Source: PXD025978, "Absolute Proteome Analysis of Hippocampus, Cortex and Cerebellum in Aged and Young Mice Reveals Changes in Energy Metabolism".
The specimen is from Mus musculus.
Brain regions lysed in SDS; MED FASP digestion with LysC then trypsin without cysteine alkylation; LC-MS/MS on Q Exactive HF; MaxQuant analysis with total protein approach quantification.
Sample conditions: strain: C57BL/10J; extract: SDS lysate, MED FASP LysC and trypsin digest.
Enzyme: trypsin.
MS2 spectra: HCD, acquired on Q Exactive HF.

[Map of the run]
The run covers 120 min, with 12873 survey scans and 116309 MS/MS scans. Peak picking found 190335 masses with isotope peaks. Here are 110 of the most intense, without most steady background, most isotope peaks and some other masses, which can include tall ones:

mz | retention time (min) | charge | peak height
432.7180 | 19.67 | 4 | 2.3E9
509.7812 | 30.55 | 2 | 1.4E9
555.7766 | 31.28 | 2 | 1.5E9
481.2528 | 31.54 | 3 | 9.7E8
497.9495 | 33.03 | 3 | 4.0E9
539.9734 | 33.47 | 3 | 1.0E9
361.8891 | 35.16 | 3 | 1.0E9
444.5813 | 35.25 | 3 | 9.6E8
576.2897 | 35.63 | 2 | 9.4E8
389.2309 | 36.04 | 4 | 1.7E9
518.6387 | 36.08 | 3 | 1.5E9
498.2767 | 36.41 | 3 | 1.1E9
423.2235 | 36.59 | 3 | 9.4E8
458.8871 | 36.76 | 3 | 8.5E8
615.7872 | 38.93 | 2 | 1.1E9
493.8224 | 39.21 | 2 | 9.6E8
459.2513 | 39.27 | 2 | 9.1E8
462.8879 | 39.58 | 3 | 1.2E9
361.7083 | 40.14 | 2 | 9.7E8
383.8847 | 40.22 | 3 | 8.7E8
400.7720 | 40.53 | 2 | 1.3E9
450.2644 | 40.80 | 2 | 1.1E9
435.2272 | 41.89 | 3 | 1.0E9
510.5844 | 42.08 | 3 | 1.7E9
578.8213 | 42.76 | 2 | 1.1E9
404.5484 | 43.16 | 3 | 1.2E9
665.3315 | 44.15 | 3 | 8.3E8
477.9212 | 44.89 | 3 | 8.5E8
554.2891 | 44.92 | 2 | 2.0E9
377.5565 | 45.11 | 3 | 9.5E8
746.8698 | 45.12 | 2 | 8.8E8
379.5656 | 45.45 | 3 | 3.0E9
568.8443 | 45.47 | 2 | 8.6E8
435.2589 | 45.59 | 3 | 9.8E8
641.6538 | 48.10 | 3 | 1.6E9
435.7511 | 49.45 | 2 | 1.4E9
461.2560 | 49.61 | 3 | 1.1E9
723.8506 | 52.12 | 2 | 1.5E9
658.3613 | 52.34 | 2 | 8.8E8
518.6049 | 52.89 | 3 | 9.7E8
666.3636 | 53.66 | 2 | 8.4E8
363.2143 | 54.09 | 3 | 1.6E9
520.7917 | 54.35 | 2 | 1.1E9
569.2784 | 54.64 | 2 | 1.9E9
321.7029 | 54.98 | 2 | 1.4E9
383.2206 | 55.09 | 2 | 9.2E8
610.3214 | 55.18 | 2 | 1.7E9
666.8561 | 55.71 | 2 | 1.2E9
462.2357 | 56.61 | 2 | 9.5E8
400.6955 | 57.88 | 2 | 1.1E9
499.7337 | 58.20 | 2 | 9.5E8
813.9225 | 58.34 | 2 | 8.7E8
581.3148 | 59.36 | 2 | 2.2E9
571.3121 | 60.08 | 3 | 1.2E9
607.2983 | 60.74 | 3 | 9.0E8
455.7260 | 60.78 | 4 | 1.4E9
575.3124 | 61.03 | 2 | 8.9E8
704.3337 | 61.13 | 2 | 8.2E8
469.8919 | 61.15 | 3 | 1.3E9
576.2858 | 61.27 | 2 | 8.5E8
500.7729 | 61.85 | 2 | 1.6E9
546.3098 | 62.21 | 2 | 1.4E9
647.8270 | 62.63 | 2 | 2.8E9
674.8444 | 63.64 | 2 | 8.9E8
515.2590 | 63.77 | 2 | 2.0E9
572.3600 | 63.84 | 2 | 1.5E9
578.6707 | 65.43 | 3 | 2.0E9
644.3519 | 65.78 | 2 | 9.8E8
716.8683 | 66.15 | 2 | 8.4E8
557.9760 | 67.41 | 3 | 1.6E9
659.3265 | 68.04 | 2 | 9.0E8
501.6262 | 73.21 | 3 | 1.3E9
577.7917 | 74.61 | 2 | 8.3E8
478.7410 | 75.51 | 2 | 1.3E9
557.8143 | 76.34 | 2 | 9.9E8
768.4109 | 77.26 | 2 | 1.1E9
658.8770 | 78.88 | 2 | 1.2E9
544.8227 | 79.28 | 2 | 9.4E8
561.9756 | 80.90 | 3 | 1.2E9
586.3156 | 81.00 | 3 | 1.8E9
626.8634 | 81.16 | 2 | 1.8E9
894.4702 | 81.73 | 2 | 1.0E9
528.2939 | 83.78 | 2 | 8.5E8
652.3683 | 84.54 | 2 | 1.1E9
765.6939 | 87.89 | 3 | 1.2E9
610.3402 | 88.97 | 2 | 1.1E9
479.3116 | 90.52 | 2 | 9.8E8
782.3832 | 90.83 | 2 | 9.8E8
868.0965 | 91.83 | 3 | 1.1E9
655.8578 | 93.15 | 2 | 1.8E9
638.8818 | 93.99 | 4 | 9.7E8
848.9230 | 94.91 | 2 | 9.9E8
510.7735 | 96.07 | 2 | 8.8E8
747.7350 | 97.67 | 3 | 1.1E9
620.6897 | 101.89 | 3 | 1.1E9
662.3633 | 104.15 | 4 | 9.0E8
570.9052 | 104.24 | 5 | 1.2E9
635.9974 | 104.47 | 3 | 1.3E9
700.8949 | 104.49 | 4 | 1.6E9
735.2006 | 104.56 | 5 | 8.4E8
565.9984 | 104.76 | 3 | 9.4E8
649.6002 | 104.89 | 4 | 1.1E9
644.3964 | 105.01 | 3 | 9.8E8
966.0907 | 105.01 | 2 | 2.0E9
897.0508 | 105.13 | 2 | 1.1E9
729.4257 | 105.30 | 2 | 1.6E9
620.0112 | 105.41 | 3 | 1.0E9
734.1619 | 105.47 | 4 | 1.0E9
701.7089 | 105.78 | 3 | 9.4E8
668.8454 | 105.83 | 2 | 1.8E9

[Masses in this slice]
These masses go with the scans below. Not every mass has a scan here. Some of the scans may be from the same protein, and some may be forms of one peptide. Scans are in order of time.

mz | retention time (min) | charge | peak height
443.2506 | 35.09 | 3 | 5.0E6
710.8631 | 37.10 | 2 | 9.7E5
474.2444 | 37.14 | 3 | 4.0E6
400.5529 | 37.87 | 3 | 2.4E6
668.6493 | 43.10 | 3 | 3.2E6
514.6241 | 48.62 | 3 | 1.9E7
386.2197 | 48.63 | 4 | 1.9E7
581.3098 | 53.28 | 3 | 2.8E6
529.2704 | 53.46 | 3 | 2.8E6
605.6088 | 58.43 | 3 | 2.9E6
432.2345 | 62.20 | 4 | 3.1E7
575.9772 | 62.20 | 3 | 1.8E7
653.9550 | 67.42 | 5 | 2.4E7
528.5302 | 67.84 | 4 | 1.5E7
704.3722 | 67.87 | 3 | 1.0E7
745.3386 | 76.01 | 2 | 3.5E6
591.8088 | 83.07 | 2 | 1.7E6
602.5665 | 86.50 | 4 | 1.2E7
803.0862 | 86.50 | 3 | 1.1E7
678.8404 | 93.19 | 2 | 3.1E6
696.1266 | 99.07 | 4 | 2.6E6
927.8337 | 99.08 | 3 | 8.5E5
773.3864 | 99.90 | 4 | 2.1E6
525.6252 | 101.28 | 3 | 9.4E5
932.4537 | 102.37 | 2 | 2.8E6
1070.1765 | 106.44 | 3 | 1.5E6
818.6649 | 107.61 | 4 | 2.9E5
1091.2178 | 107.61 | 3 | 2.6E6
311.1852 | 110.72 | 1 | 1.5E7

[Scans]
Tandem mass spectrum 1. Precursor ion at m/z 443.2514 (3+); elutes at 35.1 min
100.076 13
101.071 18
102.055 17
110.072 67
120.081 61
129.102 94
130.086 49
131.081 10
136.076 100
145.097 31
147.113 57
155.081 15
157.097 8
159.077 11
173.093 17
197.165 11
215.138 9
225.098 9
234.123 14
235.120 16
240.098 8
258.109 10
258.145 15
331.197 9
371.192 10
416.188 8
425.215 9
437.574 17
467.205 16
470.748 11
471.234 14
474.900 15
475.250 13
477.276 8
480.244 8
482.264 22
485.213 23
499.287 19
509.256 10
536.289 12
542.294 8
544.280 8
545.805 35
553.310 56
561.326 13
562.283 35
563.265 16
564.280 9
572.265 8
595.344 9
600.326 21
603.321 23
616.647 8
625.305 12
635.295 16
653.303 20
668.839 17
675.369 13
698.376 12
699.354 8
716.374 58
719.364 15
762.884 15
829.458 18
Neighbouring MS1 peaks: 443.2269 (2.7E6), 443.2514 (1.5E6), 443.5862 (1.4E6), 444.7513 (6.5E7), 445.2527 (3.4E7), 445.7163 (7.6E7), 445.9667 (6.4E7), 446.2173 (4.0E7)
Interpreted peaks: 147.113 = y1+ +K, 553.310 = y4+ +SRY, 716.374 = y5+ +Y, 829.458 = y6+ +L, 600.326 = y9++ +LEQ, 499.287 = b4+, 129.102 = y1-H2O+, 130.086 = y1-NH3+, 536.289 = y4-NH3+, 470.748 = y7-NH3++, 482.264 = b4-NH3+, 595.344 = b5-NH3+, 437.574 = precursor-NH3+++, 371.192 = LEQ internal, 101.071 = imm Q, 102.055 = imm E, 136.076 = imm Y
Likeliest peptide: KLEQLYSRYK - firm, 99%
Protein: DCN1-like protein 2 (Dcun1d2, Q8BZJ7)
Probable co-eluting peptide: PHSYPALSAEQK (3+), giving 235.120 = b2+, 475.250 = y4+, 485.213 = b4+, 562.283 = y5+, 653.303 = b6+, 675.369 = y6+

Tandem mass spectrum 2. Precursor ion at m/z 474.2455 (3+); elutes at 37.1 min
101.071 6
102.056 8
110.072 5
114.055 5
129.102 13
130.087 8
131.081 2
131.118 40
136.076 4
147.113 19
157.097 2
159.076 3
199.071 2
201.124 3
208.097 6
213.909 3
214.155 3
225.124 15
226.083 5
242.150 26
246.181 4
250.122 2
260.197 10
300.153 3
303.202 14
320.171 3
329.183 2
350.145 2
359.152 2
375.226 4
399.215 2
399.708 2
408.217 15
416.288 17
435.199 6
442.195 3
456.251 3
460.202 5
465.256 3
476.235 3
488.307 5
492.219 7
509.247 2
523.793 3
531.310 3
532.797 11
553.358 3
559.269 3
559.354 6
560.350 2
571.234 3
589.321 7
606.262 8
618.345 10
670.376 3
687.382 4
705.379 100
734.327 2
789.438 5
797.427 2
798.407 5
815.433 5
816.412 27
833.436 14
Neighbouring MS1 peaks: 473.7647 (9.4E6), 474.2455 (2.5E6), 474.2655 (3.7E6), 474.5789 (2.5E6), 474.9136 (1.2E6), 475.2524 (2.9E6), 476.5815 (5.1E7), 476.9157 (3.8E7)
Interpreted peaks: 147.113 = y1+ +K, 260.197 = y2+ +L, 375.226 = y3+ +D, 488.307 = y4+ +L, 465.256 = y8++, 320.171 = b2+ +RY, 435.199 = b3+ +D, 492.219 = b4+ +G, 606.262 = b5+ +N, 734.327 = b6+ +Q, 129.102 = y1-H2O+, 130.087 = y1-NH3+, 670.376 = y6-NH3+, 456.251 = y8-H2O++, 359.152 = b6-NH3++, 101.071 = imm Q, 136.076 = imm Y
Likeliest peptide: RYDGNQQALDLK - firm, 99%
Protein: Nuclear RNA export factor 1 (Nxf1, Q99JX7)

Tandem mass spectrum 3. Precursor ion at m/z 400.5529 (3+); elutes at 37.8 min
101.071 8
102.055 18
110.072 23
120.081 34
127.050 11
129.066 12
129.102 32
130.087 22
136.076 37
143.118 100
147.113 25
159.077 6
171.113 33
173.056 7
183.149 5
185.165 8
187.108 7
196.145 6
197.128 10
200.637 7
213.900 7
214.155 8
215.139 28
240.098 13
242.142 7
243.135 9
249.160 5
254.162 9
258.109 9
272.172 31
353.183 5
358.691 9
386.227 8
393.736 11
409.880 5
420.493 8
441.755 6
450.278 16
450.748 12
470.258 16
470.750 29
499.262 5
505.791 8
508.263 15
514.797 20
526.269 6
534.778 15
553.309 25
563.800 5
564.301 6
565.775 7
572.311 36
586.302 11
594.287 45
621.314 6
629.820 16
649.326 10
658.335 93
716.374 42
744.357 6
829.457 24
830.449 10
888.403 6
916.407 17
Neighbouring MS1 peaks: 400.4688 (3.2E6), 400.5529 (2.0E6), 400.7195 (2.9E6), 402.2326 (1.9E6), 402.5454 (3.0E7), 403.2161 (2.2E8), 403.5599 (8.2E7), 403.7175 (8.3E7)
Compared with scan 1, this peptide measures about 128.10 Da lighter. Recurring here: scan 1's y1+, y4+, y5+ and y6+.
Interpreted peaks: 147.113 = y1+ +K, 553.309 = y4+ +SRY, 716.374 = y5+ +Y, 358.691 = y5++, 829.457 = y6+ +L, 243.135 = b2+ +LE, 129.102 = y1-H2O+, 130.087 = y1-NH3+, 470.258 = y7-H2O++, 470.750 = y7-NH3++, 534.778 = y8-H2O++, 353.183 = b3-H2O+, 215.139 = a2+, 101.071 = imm Q, 102.055 = imm E, 136.076 = imm Y
Likeliest peptide: LEQLYSRYK - firm, 99%
Protein: DCN1-like protein 2 (Dcun1d2, Q8BZJ7)

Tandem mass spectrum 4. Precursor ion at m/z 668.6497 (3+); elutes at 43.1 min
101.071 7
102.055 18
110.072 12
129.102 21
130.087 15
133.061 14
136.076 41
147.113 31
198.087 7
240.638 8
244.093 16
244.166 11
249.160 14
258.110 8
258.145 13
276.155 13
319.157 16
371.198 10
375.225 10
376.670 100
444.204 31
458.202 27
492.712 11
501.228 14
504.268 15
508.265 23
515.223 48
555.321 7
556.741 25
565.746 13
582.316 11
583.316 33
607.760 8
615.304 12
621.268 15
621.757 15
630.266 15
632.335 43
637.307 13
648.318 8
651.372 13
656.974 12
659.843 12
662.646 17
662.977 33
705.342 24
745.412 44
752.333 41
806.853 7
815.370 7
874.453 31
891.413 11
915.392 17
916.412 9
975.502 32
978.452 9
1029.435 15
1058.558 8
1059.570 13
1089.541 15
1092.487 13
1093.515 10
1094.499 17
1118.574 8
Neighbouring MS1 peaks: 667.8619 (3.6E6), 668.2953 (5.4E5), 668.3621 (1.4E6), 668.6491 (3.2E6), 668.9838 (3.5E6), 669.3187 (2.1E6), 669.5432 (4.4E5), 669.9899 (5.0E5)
Interpreted peaks: none made
Likeliest peptide: not identified

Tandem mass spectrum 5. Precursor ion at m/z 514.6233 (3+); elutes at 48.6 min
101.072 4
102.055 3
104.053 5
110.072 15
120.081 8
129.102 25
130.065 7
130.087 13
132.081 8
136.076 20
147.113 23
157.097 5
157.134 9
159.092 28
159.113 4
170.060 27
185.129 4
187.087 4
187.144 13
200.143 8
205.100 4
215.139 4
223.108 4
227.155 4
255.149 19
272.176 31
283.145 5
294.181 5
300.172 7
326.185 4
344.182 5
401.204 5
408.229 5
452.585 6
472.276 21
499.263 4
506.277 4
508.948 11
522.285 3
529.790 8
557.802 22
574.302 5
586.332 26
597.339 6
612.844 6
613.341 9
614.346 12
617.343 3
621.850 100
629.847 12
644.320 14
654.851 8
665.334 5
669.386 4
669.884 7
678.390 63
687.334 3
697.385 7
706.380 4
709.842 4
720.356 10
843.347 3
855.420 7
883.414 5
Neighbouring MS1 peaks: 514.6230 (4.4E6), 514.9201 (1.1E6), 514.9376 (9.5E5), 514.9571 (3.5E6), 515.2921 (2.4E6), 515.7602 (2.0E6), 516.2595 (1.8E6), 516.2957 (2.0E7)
Interpreted peaks: 147.113 = y1+ +K, 472.276 = y8++, 529.790 = y9++ +D, 586.332 = y10++ +I, 621.850 = y11++ +A, 678.390 = y12++ +L, 300.172 = b2+ +WL, 506.277 = b9++, 129.102 = y1-H2O+, 130.087 = y1-NH3+, 612.844 = y11-H2O++, 613.341 = y11-NH3++, 669.386 = y12-H2O++, 669.884 = y12-NH3++, 272.176 = a2+, 508.948 = precursor-NH3+++, 157.134 = LA-CO internal, 185.129 = LA internal, 102.055 = imm E, 159.092 = imm W
Likeliest peptide: WLAIDANARREVK - firm, 99%
Protein: Importin subunit beta-1 (Kpnb1, P70168)

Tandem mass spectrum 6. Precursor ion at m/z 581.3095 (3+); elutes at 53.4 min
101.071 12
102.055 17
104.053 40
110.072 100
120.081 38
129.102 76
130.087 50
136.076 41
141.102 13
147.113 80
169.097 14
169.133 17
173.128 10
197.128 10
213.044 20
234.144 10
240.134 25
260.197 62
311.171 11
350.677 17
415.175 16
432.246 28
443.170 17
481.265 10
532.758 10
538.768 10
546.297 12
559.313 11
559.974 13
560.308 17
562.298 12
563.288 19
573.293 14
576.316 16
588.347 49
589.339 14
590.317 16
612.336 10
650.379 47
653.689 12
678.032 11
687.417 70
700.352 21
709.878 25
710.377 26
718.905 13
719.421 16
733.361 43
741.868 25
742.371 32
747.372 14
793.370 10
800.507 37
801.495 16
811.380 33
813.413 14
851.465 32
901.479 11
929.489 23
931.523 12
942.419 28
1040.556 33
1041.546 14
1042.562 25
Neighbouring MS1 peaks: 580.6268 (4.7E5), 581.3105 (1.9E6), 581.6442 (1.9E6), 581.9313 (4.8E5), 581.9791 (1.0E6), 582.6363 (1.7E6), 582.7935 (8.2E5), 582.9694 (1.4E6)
Interpreted peaks: 147.113 = y1+ +K, 260.197 = y2+ +L, 588.347 = y5+ +GRD, 687.417 = y6+ +V, 800.507 = y7+ +L, 650.379 = y12++, 718.905 = y13++ +H, 443.170 = b4+, 811.380 = b8+, 942.419 = b9+ +M, 741.868 = b14++, 129.102 = y1-H2O+, 130.087 = y1-NH3+, 793.370 = b8-H2O+, 733.361 = b14-NH3++, 415.175 = a4+, 559.974 = precursor-CH4SO+++, 169.133 = PV-CO internal, 197.128 = PV internal, 104.053 = imm M, 110.072 = imm H, 560.308 = precursor-CH4SO+++ isotope, 742.371 = b14++ isotope
Likeliest peptide: ASM[+15.9949]HPVTAMLVGRDLK - firm, 99%
Protein: Leukotriene A-4 hydrolase (Lta4h, P24527)

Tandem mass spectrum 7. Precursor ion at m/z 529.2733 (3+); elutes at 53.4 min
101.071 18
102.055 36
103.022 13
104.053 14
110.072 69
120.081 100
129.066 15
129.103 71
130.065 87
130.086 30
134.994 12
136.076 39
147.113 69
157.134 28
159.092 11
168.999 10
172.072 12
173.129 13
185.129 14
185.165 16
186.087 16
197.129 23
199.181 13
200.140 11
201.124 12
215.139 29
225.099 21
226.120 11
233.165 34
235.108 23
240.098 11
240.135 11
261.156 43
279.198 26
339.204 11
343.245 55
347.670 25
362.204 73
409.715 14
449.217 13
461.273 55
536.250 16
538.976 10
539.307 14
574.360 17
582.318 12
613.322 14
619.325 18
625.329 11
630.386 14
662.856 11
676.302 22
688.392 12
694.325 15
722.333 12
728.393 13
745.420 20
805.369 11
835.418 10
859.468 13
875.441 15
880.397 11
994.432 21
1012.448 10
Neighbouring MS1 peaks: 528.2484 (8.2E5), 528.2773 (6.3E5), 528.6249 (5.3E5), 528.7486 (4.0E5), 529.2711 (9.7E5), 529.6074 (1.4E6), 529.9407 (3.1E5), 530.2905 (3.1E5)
Interpreted peaks: 147.113 = y1+ +K, 261.156 = y2+ +N, 362.204 = y3+ +T, 461.273 = y4+ +V, 574.360 = y5+ +L, 745.420 = y7+ +GN, 1012.448 = b9+, 129.103 = y1-H2O+, 130.086 = y1-NH3+, 728.393 = y7-NH3+, 449.217 = b4-H2O+, 536.250 = b5-H2O+, 722.333 = b6-H2O+, 880.397 = b8-H2O+, 994.432 = b9-H2O+, 102.055 = a1+, 215.139 = a2+, 110.072 = imm H, 159.092 = imm W
Likeliest peptide: EISHSWTGNLVTNK - firm, 99%
Protein: Leukotriene A-4 hydrolase (Lta4h, P24527)

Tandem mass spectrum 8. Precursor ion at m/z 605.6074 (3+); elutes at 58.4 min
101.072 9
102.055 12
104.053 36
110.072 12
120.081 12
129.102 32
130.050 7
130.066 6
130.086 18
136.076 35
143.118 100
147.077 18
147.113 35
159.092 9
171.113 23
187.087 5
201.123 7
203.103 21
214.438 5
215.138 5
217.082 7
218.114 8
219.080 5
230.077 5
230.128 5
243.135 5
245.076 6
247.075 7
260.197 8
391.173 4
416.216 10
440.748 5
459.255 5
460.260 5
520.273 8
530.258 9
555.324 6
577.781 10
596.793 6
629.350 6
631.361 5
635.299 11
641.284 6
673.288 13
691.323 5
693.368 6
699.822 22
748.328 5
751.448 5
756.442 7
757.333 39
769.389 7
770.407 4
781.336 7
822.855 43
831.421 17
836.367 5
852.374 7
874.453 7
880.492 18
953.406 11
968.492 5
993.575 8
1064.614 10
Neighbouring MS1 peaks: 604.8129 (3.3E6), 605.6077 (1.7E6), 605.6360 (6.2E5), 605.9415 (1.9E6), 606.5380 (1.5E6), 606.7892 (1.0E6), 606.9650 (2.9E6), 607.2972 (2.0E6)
Interpreted peaks: 147.113 = y1+ +K, 260.197 = y2+ +L, 968.492 = y8+, 520.273 = y9++ +A, 577.781 = y10++ +D, 635.299 = y11++ +D, 699.822 = y12++ +E, 757.333 = y13++ +D, 822.855 = y14++ +M, 171.113 = b2+ +GI, 129.102 = y1-H2O+, 130.086 = y1-NH3+, 748.328 = y13-H2O++, 143.118 = a2+, 215.138 = TL internal, 217.082 = DE-CO internal, 219.080 = MD-CO internal, 245.076 = DE internal, 247.075 = MD internal, 101.072 = imm Q, 102.055 = imm E, 104.053 = imm M, 136.076 = imm Y
Likeliest peptide: GIMDEDDACGRQYTLK - firm, 99%
Protein: Junction plakoglobin (Jup, Q02257)

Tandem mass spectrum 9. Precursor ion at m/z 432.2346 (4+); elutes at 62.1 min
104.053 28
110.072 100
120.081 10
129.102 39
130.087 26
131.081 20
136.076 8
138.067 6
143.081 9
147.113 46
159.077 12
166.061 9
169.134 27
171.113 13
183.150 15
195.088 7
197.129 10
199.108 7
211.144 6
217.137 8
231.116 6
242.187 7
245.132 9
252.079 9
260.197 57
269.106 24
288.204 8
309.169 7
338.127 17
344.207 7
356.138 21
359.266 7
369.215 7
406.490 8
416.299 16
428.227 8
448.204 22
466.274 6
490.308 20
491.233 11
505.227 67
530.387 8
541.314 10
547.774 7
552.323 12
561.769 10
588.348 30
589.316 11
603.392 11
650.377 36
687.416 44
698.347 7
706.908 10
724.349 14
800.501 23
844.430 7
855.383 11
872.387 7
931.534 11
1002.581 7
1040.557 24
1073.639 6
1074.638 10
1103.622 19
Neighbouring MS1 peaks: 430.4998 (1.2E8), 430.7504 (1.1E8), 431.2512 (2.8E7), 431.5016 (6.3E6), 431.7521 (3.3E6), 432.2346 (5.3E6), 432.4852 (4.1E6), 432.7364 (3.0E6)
Against scan 6, the neutral mass is about 16.00 Da lighter. Recurring here: scan 6's y1+, y2+, y5+, y6+, y7+ and y12++.
Interpreted peaks: 147.113 = y1+ +K, 260.197 = y2+ +L, 588.348 = y5+ +GRD, 687.416 = y6+ +V, 800.501 = y7+ +L, 931.534 = y8+ +M, 466.274 = y8++, 1002.581 = y9+ +A, 1103.622 = y10+ +T, 650.377 = y12++ +PV, 159.077 = b2+ +AS, 724.349 = b7+, 129.102 = y1-H2O+, 130.087 = y1-NH3+, 242.187 = y2-H2O+, 131.081 = a2+, 169.134 = PV-CO internal, 197.129 = PV internal, 217.137 = ML-CO internal, 245.132 = ML internal, 269.106 = MH internal, 338.127 = SMH-H2O internal, 356.138 = SMH internal, 369.215 = PVTA internal, 428.227 = VGRD internal, 104.053 = imm M, 110.072 = imm H
Likeliest peptide: ASMHPVTAMLVGRDLK - firm, 99%
Protein: Leukotriene A-4 hydrolase (Lta4h, P24527)

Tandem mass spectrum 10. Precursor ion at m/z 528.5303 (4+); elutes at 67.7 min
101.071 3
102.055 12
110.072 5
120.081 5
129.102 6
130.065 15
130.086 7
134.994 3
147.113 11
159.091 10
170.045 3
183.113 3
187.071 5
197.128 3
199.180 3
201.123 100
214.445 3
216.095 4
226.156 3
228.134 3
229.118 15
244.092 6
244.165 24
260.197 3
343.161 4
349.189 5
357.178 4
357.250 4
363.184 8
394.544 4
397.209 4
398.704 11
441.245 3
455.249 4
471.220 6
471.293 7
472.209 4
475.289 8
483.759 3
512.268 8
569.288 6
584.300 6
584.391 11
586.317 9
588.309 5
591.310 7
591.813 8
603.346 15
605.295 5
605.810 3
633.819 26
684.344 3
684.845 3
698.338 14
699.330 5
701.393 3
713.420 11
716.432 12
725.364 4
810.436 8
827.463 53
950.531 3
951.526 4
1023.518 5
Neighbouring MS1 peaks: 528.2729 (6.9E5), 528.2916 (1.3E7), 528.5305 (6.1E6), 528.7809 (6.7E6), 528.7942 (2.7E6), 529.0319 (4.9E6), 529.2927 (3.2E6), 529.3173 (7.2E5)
Interpreted peaks: 147.113 = y1+ +K, 260.197 = y2+ +I, 475.289 = y4+ +NT, 603.346 = y5+ +Q, 716.432 = y6+ +L, 588.309 = b4+, 725.364 = b5+ +H, 363.184 = b5++, 398.704 = b6++ +A, 455.249 = b7++ +L, 483.759 = b8++ +G, 1023.518 = b9+ +G, 512.268 = b9++, 633.819 = b11++ +WG, 698.338 = b12++ +E, 129.102 = y1-H2O+, 130.086 = y1-NH3+, 586.317 = y5-NH3+, 827.463 = y7-H2O+, 187.071 = GE internal, 228.134 = LGG internal, 101.071 = imm Q, 102.055 = imm E, 110.072 = imm H, 120.081 = imm F, 159.091 = imm W
Likeliest peptide: FRHFHALGGWGELQNTIK - firm, 99%
Protein: Leukotriene A-4 hydrolase (Lta4h, P24527)
Probable co-eluting peptide: DINELNLPK (2+), giving 229.118 = b2+, 244.165 = y2+, 343.161 = b3+, 357.250 = y3+, 471.293 = y4+, 699.330 = b6+, 713.420 = y6+

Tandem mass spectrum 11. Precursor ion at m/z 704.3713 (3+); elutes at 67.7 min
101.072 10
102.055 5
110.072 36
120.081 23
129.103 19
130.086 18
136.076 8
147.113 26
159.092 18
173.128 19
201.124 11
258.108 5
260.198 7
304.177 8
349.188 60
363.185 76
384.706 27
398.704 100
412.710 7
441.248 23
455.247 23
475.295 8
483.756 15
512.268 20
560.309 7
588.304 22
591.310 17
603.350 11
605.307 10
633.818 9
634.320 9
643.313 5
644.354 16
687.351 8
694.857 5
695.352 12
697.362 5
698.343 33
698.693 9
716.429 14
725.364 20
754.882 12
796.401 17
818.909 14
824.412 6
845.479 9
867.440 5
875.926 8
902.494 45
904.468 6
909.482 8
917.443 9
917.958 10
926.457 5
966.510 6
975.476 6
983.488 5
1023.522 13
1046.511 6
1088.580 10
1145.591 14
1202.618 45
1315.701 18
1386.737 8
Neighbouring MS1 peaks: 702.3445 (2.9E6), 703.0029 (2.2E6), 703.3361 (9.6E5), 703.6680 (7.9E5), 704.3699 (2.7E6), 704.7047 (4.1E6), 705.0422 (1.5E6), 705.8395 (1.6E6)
Same neutral mass as scan 10, at another charge and at about the same time. The peaks in common include that scan's b9+, b9++, b11++, b12++, y1+, y2+, y5+ and y6+.
Interpreted peaks: 147.113 = y1+ +K, 260.198 = y2+ +I, 603.350 = y5+ +QNT, 716.429 = y6+ +L, 845.479 = y7+ +E, 902.494 = y8+ +G, 1088.580 = y9+ +W, 1145.591 = y10+ +G, 1202.618 = y11+ +G, 1315.701 = y12+ +L, 1386.737 = y13+ +A, 904.468 = y16++ +HFH, 304.177 = b2+ +FR, 588.304 = b4+ +HF, 725.364 = b5+ +H, 363.185 = b5++, 796.401 = b6+ +A, 398.704 = b6++, 909.482 = b7+ +L, 455.247 = b7++, 966.510 = b8+ +G, 483.756 = b8++, 1023.522 = b9+ +G, 512.268 = b9++, 605.307 = b10++ +W, 633.818 = b11++ +G, 698.343 = b12++ +E, 754.882 = b13++ +L, 818.909 = b14++ +Q, 875.926 = b15++ +N, 926.457 = b16++ +T, 129.103 = y1-H2O+, 130.086 = y1-NH3+, 917.443 = b16-H2O++, 560.309 = a4+, 698.693 = precursor-NH3+++, 101.072 = imm Q, 102.055 = imm E, 110.072 = imm H, 120.081 = imm F, 159.092 = imm W, 634.320 = b11++ isotope
Likeliest peptide: FRHFHALGGWGELQNTIK - firm, 99%
Protein: Leukotriene A-4 hydrolase (Lta4h, P24527)

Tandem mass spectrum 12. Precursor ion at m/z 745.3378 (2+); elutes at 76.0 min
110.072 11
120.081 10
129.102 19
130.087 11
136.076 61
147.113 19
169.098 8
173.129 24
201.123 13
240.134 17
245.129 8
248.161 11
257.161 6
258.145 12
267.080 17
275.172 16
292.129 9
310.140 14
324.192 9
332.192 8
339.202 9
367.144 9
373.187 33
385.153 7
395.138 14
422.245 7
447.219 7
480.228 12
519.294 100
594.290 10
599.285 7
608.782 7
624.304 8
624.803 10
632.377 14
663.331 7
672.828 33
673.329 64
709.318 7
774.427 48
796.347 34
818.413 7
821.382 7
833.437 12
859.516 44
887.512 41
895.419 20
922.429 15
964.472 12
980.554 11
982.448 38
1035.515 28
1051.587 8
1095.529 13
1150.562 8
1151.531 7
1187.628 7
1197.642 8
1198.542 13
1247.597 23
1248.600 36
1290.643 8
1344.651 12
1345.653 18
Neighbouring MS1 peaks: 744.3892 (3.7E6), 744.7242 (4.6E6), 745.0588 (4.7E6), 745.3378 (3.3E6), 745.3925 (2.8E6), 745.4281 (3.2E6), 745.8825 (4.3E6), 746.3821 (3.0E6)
Interpreted peaks: 147.113 = y1+ +K, 332.192 = y3+ +NA, 447.219 = y4+ +D, 594.290 = y5+ +F, 709.318 = y6+ +D, 796.347 = y7+ +S, 895.419 = y8+ +V, 982.448 = y9+ +S, 1095.529 = y10+ +L, 1198.542 = y11+ +C, 292.129 = b3+ +GAY, 395.138 = b4+ +C, 129.102 = y1-H2O+, 130.087 = y1-NH3+, 201.123 = y2-NH3+, 367.144 = a4+, 120.081 = imm F, 136.076 = imm Y
Likeliest peptide: GAYCLSVSDFDNAK - firm, 99%
Protein: Proto-oncogene tyrosine-protein kinase Src (Src, P05480)
Probable co-eluting peptide: SRLFVGNLPPDITEEEMRK (3+), giving 774.427 = b7+, 821.382 = y6+, 887.512 = b8+, 922.429 = y7+, 1035.515 = y8+, 1247.597 = y10+, 1344.651 = y11+

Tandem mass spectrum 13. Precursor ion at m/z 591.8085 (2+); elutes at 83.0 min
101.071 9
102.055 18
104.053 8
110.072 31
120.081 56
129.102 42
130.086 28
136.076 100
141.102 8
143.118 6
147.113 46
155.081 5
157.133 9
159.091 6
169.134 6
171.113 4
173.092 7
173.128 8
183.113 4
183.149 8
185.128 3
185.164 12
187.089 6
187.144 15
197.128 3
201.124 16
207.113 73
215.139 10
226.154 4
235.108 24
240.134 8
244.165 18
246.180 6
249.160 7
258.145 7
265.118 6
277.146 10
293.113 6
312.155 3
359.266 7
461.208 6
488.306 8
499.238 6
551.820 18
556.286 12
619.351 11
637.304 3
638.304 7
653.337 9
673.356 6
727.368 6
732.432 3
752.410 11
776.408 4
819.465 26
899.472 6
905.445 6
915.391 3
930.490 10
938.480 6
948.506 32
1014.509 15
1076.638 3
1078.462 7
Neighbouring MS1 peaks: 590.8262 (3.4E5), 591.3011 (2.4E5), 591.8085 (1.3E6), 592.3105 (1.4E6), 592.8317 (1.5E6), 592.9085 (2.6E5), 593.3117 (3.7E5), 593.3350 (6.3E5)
Interpreted peaks: 147.113 = y1+ +K, 246.180 = y2+ +V, 359.266 = y3+ +I, 488.306 = y4+ +E, 619.351 = y5+ +M, 732.432 = y6+ +L, 819.465 = y7+ +S, 948.506 = y8+ +E, 556.286 = y9++ +Y, 235.108 = b2+ +AY, 129.102 = y1-H2O+, 130.086 = y1-NH3+, 930.490 = y8-H2O+, 207.113 = a2+, 173.128 = SL-CO internal, 183.113 = SL-H2O internal, 201.124 = SL internal, 265.118 = YE-CO internal, 293.113 = YE internal, 461.208 = ESLM internal, 102.055 = imm E, 104.053 = imm M, 136.076 = imm Y
Likeliest peptide: AYESLMEIVK - firm, 99%
Protein: Importin subunit beta-1 (Kpnb1, P70168)

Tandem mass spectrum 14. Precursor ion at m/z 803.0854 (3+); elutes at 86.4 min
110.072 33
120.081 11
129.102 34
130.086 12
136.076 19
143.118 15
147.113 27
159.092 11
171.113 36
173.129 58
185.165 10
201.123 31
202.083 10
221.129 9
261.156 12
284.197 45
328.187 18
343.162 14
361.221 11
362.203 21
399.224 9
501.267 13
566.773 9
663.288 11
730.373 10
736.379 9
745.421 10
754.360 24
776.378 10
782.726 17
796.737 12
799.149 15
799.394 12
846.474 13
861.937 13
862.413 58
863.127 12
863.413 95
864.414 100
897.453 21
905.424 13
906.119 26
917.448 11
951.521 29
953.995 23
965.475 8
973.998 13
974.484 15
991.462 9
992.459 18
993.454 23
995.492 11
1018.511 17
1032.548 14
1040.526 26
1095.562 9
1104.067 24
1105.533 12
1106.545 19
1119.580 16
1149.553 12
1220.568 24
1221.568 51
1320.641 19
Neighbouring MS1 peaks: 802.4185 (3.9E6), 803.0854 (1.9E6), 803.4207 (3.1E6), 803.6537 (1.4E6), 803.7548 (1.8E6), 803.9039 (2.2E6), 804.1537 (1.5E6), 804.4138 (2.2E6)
Against scan 7, the neutral mass is about 821.44 Da heavier. Recurring here: that scan's y1+, y2+, y3+ and y7+.
Interpreted peaks: 147.113 = y1+ +K, 261.156 = y2+ +N, 362.203 = y3+ +T, 745.421 = y7+, 846.474 = y8+ +T, 1032.548 = y9+ +W, 1119.580 = y10+ +S, 861.937 = y15++, 897.453 = y16++ +A, 953.995 = y17++ +I, 1104.067 = y20++ +SNV, 736.379 = y20+++, 201.123 = b2+ +SL, 501.267 = b5+ +SNV, 917.448 = b17++, 973.998 = b18++ +L, 129.102 = y1-H2O+, 130.086 = y1-NH3+, 1095.562 = y20-NH3++, 965.475 = b18-NH3++, 173.129 = a2+, 284.197 = VIA internal, 110.072 = imm H, 159.092 = imm W
Likeliest peptide: SLSNVIAHEISHSWTGNLVTNK - firm, 99%
Protein: Leukotriene A-4 hydrolase (Lta4h, P24527)
Probable co-eluting peptide: LDNLMLELDGTENK (2+), giving 343.162 = b3+, 776.378 = y7+, 905.424 = y8+, 1018.511 = y9+, 1149.553 = y10+

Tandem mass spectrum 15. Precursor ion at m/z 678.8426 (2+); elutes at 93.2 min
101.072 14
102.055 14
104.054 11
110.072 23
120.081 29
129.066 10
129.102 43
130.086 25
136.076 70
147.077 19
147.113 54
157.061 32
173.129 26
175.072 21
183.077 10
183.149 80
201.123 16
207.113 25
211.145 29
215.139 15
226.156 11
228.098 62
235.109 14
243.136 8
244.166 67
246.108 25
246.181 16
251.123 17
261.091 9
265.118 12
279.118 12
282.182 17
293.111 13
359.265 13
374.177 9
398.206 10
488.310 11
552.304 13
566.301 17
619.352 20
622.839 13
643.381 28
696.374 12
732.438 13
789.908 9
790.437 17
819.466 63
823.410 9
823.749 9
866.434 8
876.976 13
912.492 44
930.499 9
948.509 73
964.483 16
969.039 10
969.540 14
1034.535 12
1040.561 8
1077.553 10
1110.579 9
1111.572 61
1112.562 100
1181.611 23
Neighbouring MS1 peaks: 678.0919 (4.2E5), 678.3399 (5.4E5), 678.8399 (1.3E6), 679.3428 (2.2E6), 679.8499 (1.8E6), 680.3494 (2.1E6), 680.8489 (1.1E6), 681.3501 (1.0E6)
Relative to scan 13, this peptide measures about 174.07 Da heavier. The peaks in common include that scan's y1+, y2+, y3+, y4+, y5+, y6+, y7+ and y8+.
Interpreted peaks: 147.113 = y1+ +K, 246.181 = y2+ +V, 359.265 = y3+ +I, 488.310 = y4+ +E, 619.352 = y5+ +M, 732.438 = y6+ +L, 819.466 = y7+ +S, 948.509 = y8+ +E, 1111.572 = y9+ +Y, 175.072 = b2+ +SS, 246.108 = b3+ +A, 129.102 = y1-H2O+, 130.086 = y1-NH3+, 930.499 = y8-H2O+, 157.061 = b2-H2O+, 228.098 = b3-H2O+, 147.077 = a2+, 374.177 = LME internal, 102.055 = imm E, 104.054 = imm M, 136.076 = imm Y
Likeliest peptide: SSAYESLMEIVK - firm, 99%
Protein: Importin subunit beta-1 (Kpnb1, P70168)

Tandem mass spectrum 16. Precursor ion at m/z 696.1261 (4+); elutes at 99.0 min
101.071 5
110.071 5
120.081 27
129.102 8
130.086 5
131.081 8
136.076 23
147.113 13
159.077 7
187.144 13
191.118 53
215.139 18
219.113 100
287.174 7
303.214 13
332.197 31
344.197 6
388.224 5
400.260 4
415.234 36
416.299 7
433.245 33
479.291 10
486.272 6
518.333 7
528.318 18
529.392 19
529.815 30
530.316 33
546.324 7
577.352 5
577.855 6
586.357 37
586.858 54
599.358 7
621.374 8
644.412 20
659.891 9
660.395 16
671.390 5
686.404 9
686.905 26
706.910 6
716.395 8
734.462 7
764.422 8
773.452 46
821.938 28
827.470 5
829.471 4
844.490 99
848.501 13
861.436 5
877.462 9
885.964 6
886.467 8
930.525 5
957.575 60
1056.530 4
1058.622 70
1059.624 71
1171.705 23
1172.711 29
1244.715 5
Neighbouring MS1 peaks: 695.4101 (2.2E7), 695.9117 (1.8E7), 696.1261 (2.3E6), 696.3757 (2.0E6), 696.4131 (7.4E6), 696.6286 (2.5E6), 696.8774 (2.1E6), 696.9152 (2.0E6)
Interpreted peaks: 147.113 = y1+ +K, 671.390 = y12++, 706.910 = y13++ +A, 764.422 = y14++ +D, 821.938 = y15++ +D, 885.964 = y16++ +Q, 159.077 = b2+ +SA, 621.374 = b6+, 734.462 = b7+ +I, 848.501 = b8+ +N, 129.102 = y1-H2O+, 130.086 = y1-NH3+, 877.462 = y16-NH3++, 131.081 = a2+, 101.071 = imm Q, 110.071 = imm H, 136.076 = imm Y, 886.467 = y16++ isotope
Likeliest peptide: SAIVHLINYQDDAELATRALPELTK - good, 90%; or GGPSAGDVEAIKNAIANASTLAEVERLK - speculative, 5%
Protein: Junction plakoglobin (Jup, Q02257)
Probable co-eluting peptide: AFLTLAEDILRK (2+), giving 219.113 = b2+, 303.214 = y2+, 332.197 = b3+, 416.299 = y3+, 433.245 = b4+, 644.412 = y5+, 773.452 = y6+, 844.490 = y7+, 861.436 = b8+, 957.575 = y8+, 1058.622 = y9+, 1171.705 = y10+

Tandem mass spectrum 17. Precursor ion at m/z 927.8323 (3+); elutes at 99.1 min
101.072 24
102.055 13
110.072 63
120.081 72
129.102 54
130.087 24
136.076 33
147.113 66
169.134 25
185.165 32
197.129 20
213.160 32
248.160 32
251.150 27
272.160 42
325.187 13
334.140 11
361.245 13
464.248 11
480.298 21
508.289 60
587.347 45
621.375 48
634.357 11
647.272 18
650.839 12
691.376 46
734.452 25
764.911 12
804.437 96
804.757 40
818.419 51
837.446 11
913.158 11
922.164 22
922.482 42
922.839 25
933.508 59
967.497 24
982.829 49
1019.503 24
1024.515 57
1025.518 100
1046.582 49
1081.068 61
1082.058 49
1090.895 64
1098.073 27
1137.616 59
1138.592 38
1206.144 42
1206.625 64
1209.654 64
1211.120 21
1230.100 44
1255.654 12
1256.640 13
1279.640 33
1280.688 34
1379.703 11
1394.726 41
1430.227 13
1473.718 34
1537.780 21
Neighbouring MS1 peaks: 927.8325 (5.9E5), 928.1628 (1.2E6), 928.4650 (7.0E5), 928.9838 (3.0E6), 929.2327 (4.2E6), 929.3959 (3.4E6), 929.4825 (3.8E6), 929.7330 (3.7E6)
Same neutral mass as scan 16, in a different charge state and at about the same time. Recurring here: that scan's b6+, b7+ and y1+.
Interpreted peaks: 147.113 = y1+ +K, 248.160 = y2+ +T, 361.245 = y3+ +L, 587.347 = y5+ +PE, 967.497 = y17++, 1024.515 = y18++ +N, 1081.068 = y19++ +I, 1137.616 = y20++ +L, 1206.144 = y21++ +H, 1255.654 = y22++ +V, 837.446 = y22+++, 272.160 = b3+ +SAI, 508.289 = b5+ +VH, 621.375 = b6+ +L, 734.452 = b7+ +I, 1098.073 = b20++, 1211.120 = b22++ +PE, 129.102 = y1-H2O+, 130.087 = y1-NH3+, 922.164 = precursor-NH3+++, 101.072 = imm Q, 102.055 = imm E, 110.072 = imm H, 136.076 = imm Y
Likeliest peptide: SAIVHLINYQDDAELATRALPELTK - good, 90%
Protein: Junction plakoglobin (Jup, Q02257)

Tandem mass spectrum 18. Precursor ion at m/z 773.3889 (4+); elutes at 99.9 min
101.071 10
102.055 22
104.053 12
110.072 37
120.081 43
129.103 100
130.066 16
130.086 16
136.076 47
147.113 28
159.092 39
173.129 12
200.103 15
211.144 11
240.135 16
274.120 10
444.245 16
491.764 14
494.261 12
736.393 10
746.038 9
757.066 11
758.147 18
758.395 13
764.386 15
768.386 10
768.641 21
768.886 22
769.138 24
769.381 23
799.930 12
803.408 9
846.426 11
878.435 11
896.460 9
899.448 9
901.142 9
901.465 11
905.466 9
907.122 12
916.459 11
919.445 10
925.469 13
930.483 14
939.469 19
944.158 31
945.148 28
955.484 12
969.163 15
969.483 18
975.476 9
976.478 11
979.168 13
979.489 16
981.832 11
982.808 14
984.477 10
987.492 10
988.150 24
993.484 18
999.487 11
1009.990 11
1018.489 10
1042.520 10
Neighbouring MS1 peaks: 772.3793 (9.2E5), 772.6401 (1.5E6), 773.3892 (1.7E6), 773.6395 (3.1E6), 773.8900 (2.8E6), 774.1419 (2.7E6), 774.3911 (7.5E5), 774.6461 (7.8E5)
Interpreted peaks: none made
Likeliest peptide: no confident match

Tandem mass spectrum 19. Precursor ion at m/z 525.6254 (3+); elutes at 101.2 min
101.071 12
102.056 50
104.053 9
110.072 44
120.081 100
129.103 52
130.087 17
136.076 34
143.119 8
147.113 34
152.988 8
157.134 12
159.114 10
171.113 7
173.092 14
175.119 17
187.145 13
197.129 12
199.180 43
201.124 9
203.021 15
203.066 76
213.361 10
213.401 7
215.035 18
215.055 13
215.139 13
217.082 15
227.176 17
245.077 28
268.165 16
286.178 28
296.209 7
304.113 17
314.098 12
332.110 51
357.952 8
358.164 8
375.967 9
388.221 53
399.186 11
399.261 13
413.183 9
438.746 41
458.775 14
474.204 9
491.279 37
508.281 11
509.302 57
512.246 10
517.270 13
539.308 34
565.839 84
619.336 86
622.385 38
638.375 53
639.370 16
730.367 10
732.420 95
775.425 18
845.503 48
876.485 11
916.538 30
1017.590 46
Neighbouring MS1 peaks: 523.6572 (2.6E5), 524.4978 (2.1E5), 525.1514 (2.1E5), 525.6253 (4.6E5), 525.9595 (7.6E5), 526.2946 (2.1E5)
Interpreted peaks: 147.113 = y1+ +K, 491.279 = y4+ +GMR, 619.336 = y5+ +Q, 732.420 = y6+ +I, 845.503 = y7+ +I, 916.538 = y8+ +A, 458.775 = y8++, 1017.590 = y9+ +T, 509.302 = y9++, 565.839 = y10++ +L, 622.385 = y11++ +I, 203.066 = b2+ +SN[+0.9840], 332.110 = b3+ +E, 730.367 = b7+, 129.103 = y1-H2O+, 130.087 = y1-NH3+, 314.098 = b3-H2O+, 304.113 = a3+, 173.092 = TA internal, 187.145 = LT-CO internal, 197.129 = LT-H2O internal, 199.180 = IL-CO internal, 215.139 = LT internal, 217.082 = N[+0.9840]E-CO internal, 227.176 = IL internal, 245.077 = N[+0.9840]E internal, 268.165 = LTA-H2O internal, 286.178 = LTA internal, 358.164 = N[+0.9840]EI internal, 399.261 = ILTA internal, 101.071 = imm Q, 102.056 = imm E, 104.053 = imm M
Likeliest peptide: SN[+0.9840]EILTAIIQGMRK - firm, 98%
Protein: Importin subunit beta-1 (Kpnb1, P70168)

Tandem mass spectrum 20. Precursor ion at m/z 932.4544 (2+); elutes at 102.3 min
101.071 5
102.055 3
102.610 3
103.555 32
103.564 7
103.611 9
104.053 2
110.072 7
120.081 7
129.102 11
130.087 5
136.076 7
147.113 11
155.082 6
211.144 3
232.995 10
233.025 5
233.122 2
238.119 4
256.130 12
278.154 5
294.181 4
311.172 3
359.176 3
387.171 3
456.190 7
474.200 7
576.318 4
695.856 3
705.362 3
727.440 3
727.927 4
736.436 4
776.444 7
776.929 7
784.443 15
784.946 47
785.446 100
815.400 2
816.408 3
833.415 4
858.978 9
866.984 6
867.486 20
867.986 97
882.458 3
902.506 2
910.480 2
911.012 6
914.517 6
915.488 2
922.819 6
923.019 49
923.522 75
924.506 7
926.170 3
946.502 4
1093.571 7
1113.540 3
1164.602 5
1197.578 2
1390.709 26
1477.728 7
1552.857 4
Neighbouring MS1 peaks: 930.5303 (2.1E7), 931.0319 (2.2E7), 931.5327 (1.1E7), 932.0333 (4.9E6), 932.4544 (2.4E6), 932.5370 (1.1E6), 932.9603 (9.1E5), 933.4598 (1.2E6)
Interpreted peaks: 147.113 = y1+ +K, 278.154 = y2+ +M, 576.318 = y5+ +AQV, 705.362 = y6+ +E, 833.415 = y7+ +Q, 946.502 = y8+ +L, 1093.571 = y9+ +F, 1164.602 = y10+ +A, 1390.709 = y12+ +PE, 695.856 = y12++, 1477.728 = y13+ +S, 155.082 = b2+ +PG, 256.130 = b3+ +T, 387.171 = b4+ +M, 474.200 = b5+ +S, 129.102 = y1-H2O+, 130.087 = y1-NH3+, 815.400 = y7-H2O+, 238.119 = b3-H2O+, 456.190 = b5-H2O+, 359.176 = a4+, 101.071 = imm Q, 102.055 = imm E, 104.053 = imm M, 120.081 = imm F
Likeliest peptide: PGTMSPEAFLQEAQVMK - firm, 99%
Protein: Proto-oncogene tyrosine-protein kinase Src (Src, P05480)

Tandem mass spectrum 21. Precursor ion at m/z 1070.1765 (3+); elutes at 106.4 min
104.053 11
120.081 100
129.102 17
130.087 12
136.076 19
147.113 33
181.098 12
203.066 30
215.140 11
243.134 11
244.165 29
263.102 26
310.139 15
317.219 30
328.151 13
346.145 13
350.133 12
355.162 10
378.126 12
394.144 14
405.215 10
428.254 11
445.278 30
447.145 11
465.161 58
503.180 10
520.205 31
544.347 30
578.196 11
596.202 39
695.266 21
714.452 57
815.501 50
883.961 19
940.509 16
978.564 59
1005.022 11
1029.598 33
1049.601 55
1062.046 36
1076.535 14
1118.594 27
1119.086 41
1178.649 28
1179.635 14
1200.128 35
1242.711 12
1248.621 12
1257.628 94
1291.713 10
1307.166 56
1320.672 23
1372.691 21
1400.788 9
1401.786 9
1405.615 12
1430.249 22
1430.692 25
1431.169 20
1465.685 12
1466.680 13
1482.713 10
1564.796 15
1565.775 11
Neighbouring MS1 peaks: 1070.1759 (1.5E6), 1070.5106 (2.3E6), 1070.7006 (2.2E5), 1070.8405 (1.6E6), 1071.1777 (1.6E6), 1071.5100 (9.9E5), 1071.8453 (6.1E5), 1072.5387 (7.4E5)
Interpreted peaks: 147.113 = y1+ +K, 317.219 = y3+ +GL, 445.278 = y4+ +Q, 544.347 = y5+ +V, 714.452 = y7+ +GI, 815.501 = y8+ +T, 978.564 = y9+ +Y, 1049.601 = y10+ +A, 1178.649 = y11+ +E, 1291.713 = y12+ +L, 883.961 = y16++, 940.509 = y17++ +L, 1005.022 = y18++ +E, 1062.046 = y19++ +N, 1118.594 = y20++ +L, 1200.128 = y21++ +Y, 1257.628 = y22++ +D, 1307.166 = y23++ +V, 1372.691 = y24++ +M, 203.066 = b2+ +SD, 350.133 = b3+ +F, 465.161 = b4+ +D, 596.202 = b5+ +M, 695.266 = b6+ +V, 129.102 = y1-H2O+, 130.087 = y1-NH3+, 428.254 = y4-NH3+, 1248.621 = y22-H2O++, 578.196 = b5-H2O+, 215.140 = EL-CO internal, 243.134 = EL internal, 263.102 = DF internal, 346.145 = DMV internal, 394.144 = FDM internal, 104.053 = imm M, 120.081 = imm F, 136.076 = imm Y, 1119.086 = y20++ isotope
Likeliest peptide: SDFDMVDYLNELRESCLEAYTGIVQGLK - firm, 99%
Protein: Importin subunit beta-1 (Kpnb1, P70168)

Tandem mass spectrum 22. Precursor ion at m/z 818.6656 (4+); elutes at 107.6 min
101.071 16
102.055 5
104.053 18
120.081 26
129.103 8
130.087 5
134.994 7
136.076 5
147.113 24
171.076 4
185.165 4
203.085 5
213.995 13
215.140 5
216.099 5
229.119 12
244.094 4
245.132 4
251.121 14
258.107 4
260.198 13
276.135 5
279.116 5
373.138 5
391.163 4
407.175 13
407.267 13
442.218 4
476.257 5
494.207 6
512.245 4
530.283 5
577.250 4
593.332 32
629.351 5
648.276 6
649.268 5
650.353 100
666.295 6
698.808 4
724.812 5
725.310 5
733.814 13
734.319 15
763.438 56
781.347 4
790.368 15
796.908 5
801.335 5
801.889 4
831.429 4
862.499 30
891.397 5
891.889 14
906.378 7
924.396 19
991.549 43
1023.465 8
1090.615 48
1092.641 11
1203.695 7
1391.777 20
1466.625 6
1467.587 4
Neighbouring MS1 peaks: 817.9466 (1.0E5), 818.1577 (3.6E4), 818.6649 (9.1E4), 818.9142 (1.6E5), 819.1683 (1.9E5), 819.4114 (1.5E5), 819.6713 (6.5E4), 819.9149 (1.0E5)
Interpreted peaks: 147.113 = y1+ +K, 260.198 = y2+ +L, 407.267 = y3+ +F, 593.332 = y5+ +GE, 650.353 = y6+ +G, 763.438 = y7+ +L, 862.499 = y8+ +V, 991.549 = y9+ +E, 1090.615 = y10+ +V, 1203.695 = y11+ +L, 1391.777 = y13+ +ST, 279.116 = b2+ +MF, 407.175 = b3+ +Q, 494.207 = b4+ +S, 666.295 = b6+ +TA, 924.396 = b10+, 1023.465 = b11+ +V, 1466.625 = b15+, 129.103 = y1-H2O+, 130.087 = y1-NH3+, 577.250 = b5-H2O+, 648.276 = b6-H2O+, 649.268 = b6-NH3+, 906.378 = b10-H2O+, 251.121 = a2+, 203.085 = MA internal, 215.140 = TL internal, 216.099 = QS internal, 229.119 = VE internal, 244.094 = GGE internal, 245.132 = LM internal, 258.107 = QE internal, 276.135 = FQ internal, 373.138 = QED internal, 391.163 = GGEF internal, 101.071 = imm Q, 102.055 = imm E, 104.053 = imm M, 120.081 = imm F
Likeliest peptide: MFQSTAGSGGVQEDALMAVSTLVEVLGGEFLK - firm, 99%
Protein: Importin subunit beta-1 (Kpnb1, P70168)

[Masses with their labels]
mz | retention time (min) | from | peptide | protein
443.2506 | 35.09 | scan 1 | KLEQLYSRYK | Dcun1d2
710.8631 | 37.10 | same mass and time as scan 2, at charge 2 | RYDGNQQALDLK | Nxf1
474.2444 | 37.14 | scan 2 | RYDGNQQALDLK | Nxf1
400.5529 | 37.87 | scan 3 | LEQLYSRYK | Dcun1d2
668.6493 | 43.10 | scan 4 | unknown | -
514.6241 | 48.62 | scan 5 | WLAIDANARREVK | Kpnb1
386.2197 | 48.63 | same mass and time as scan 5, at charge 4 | WLAIDANARREVK | Kpnb1
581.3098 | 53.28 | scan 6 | ASM[+15.9949]HPVTAMLVGRDLK | Lta4h
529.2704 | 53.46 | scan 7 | EISHSWTGNLVTNK | Lta4h
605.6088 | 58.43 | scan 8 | GIMDEDDACGRQYTLK | Jup
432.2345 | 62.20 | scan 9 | ASMHPVTAMLVGRDLK | Lta4h
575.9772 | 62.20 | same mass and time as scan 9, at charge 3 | ASMHPVTAMLVGRDLK | Lta4h
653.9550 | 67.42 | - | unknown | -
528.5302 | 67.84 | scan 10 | FRHFHALGGWGELQNTIK | Lta4h
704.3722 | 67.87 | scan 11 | FRHFHALGGWGELQNTIK | Lta4h
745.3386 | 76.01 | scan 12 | GAYCLSVSDFDNAK | Src
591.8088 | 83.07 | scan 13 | AYESLMEIVK | Kpnb1
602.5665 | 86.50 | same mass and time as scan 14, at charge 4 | SLSNVIAHEISHSWTGNLVTNK | Lta4h
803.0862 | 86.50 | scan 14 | SLSNVIAHEISHSWTGNLVTNK | Lta4h
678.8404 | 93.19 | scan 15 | SSAYESLMEIVK | Kpnb1
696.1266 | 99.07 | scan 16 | SAIVHLINYQDDAELATRALPELTK | Jup
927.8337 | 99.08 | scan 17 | SAIVHLINYQDDAELATRALPELTK | Jup
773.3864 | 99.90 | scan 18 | unknown | -
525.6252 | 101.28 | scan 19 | SN[+0.9840]EILTAIIQGMRK | Kpnb1
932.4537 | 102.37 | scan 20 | PGTMSPEAFLQEAQVMK | Src
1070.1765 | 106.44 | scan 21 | SDFDMVDYLNELRESCLEAYTGIVQGLK | Kpnb1
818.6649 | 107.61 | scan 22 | MFQSTAGSGGVQEDALMAVSTLVEVLGGEFLK | Kpnb1
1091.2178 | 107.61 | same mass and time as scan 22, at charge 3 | MFQSTAGSGGVQEDALMAVSTLVEVLGGEFLK | Kpnb1
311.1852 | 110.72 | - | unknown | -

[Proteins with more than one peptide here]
- Scans 1 and 3: 2 peptides of DCN1-like protein 2 (Dcun1d2, Q8BZJ7). These scans cover residues 64-73 of its 259 residues.
- Scans 5, 13, 15, 19, 21 and 22: 6 peptides of Importin subunit beta-1 (Kpnb1, P70168). These scans cover residues 80-92, 170-183, 526-537, 614-645 and 750-777 of its 876 residues.
- Scans 6, 7, 9, 10, 11 and 14: 4 peptides of Leukotriene A-4 hydrolase (Lta4h, P24527). These scans cover residues 289-310, 338-355 and 594-609 of its 611 residues.
- Scans 8, 16 and 17: 2 peptides of Junction plakoglobin (Jup, Q02257). These scans cover residues 41-56 and 125-149 of its 745 residues.
- Scans 12 and 20: 2 peptides of Proto-oncogene tyrosine-protein kinase Src (Src, P05480). These scans cover residues 184-197 and 301-317 of its 535 residues.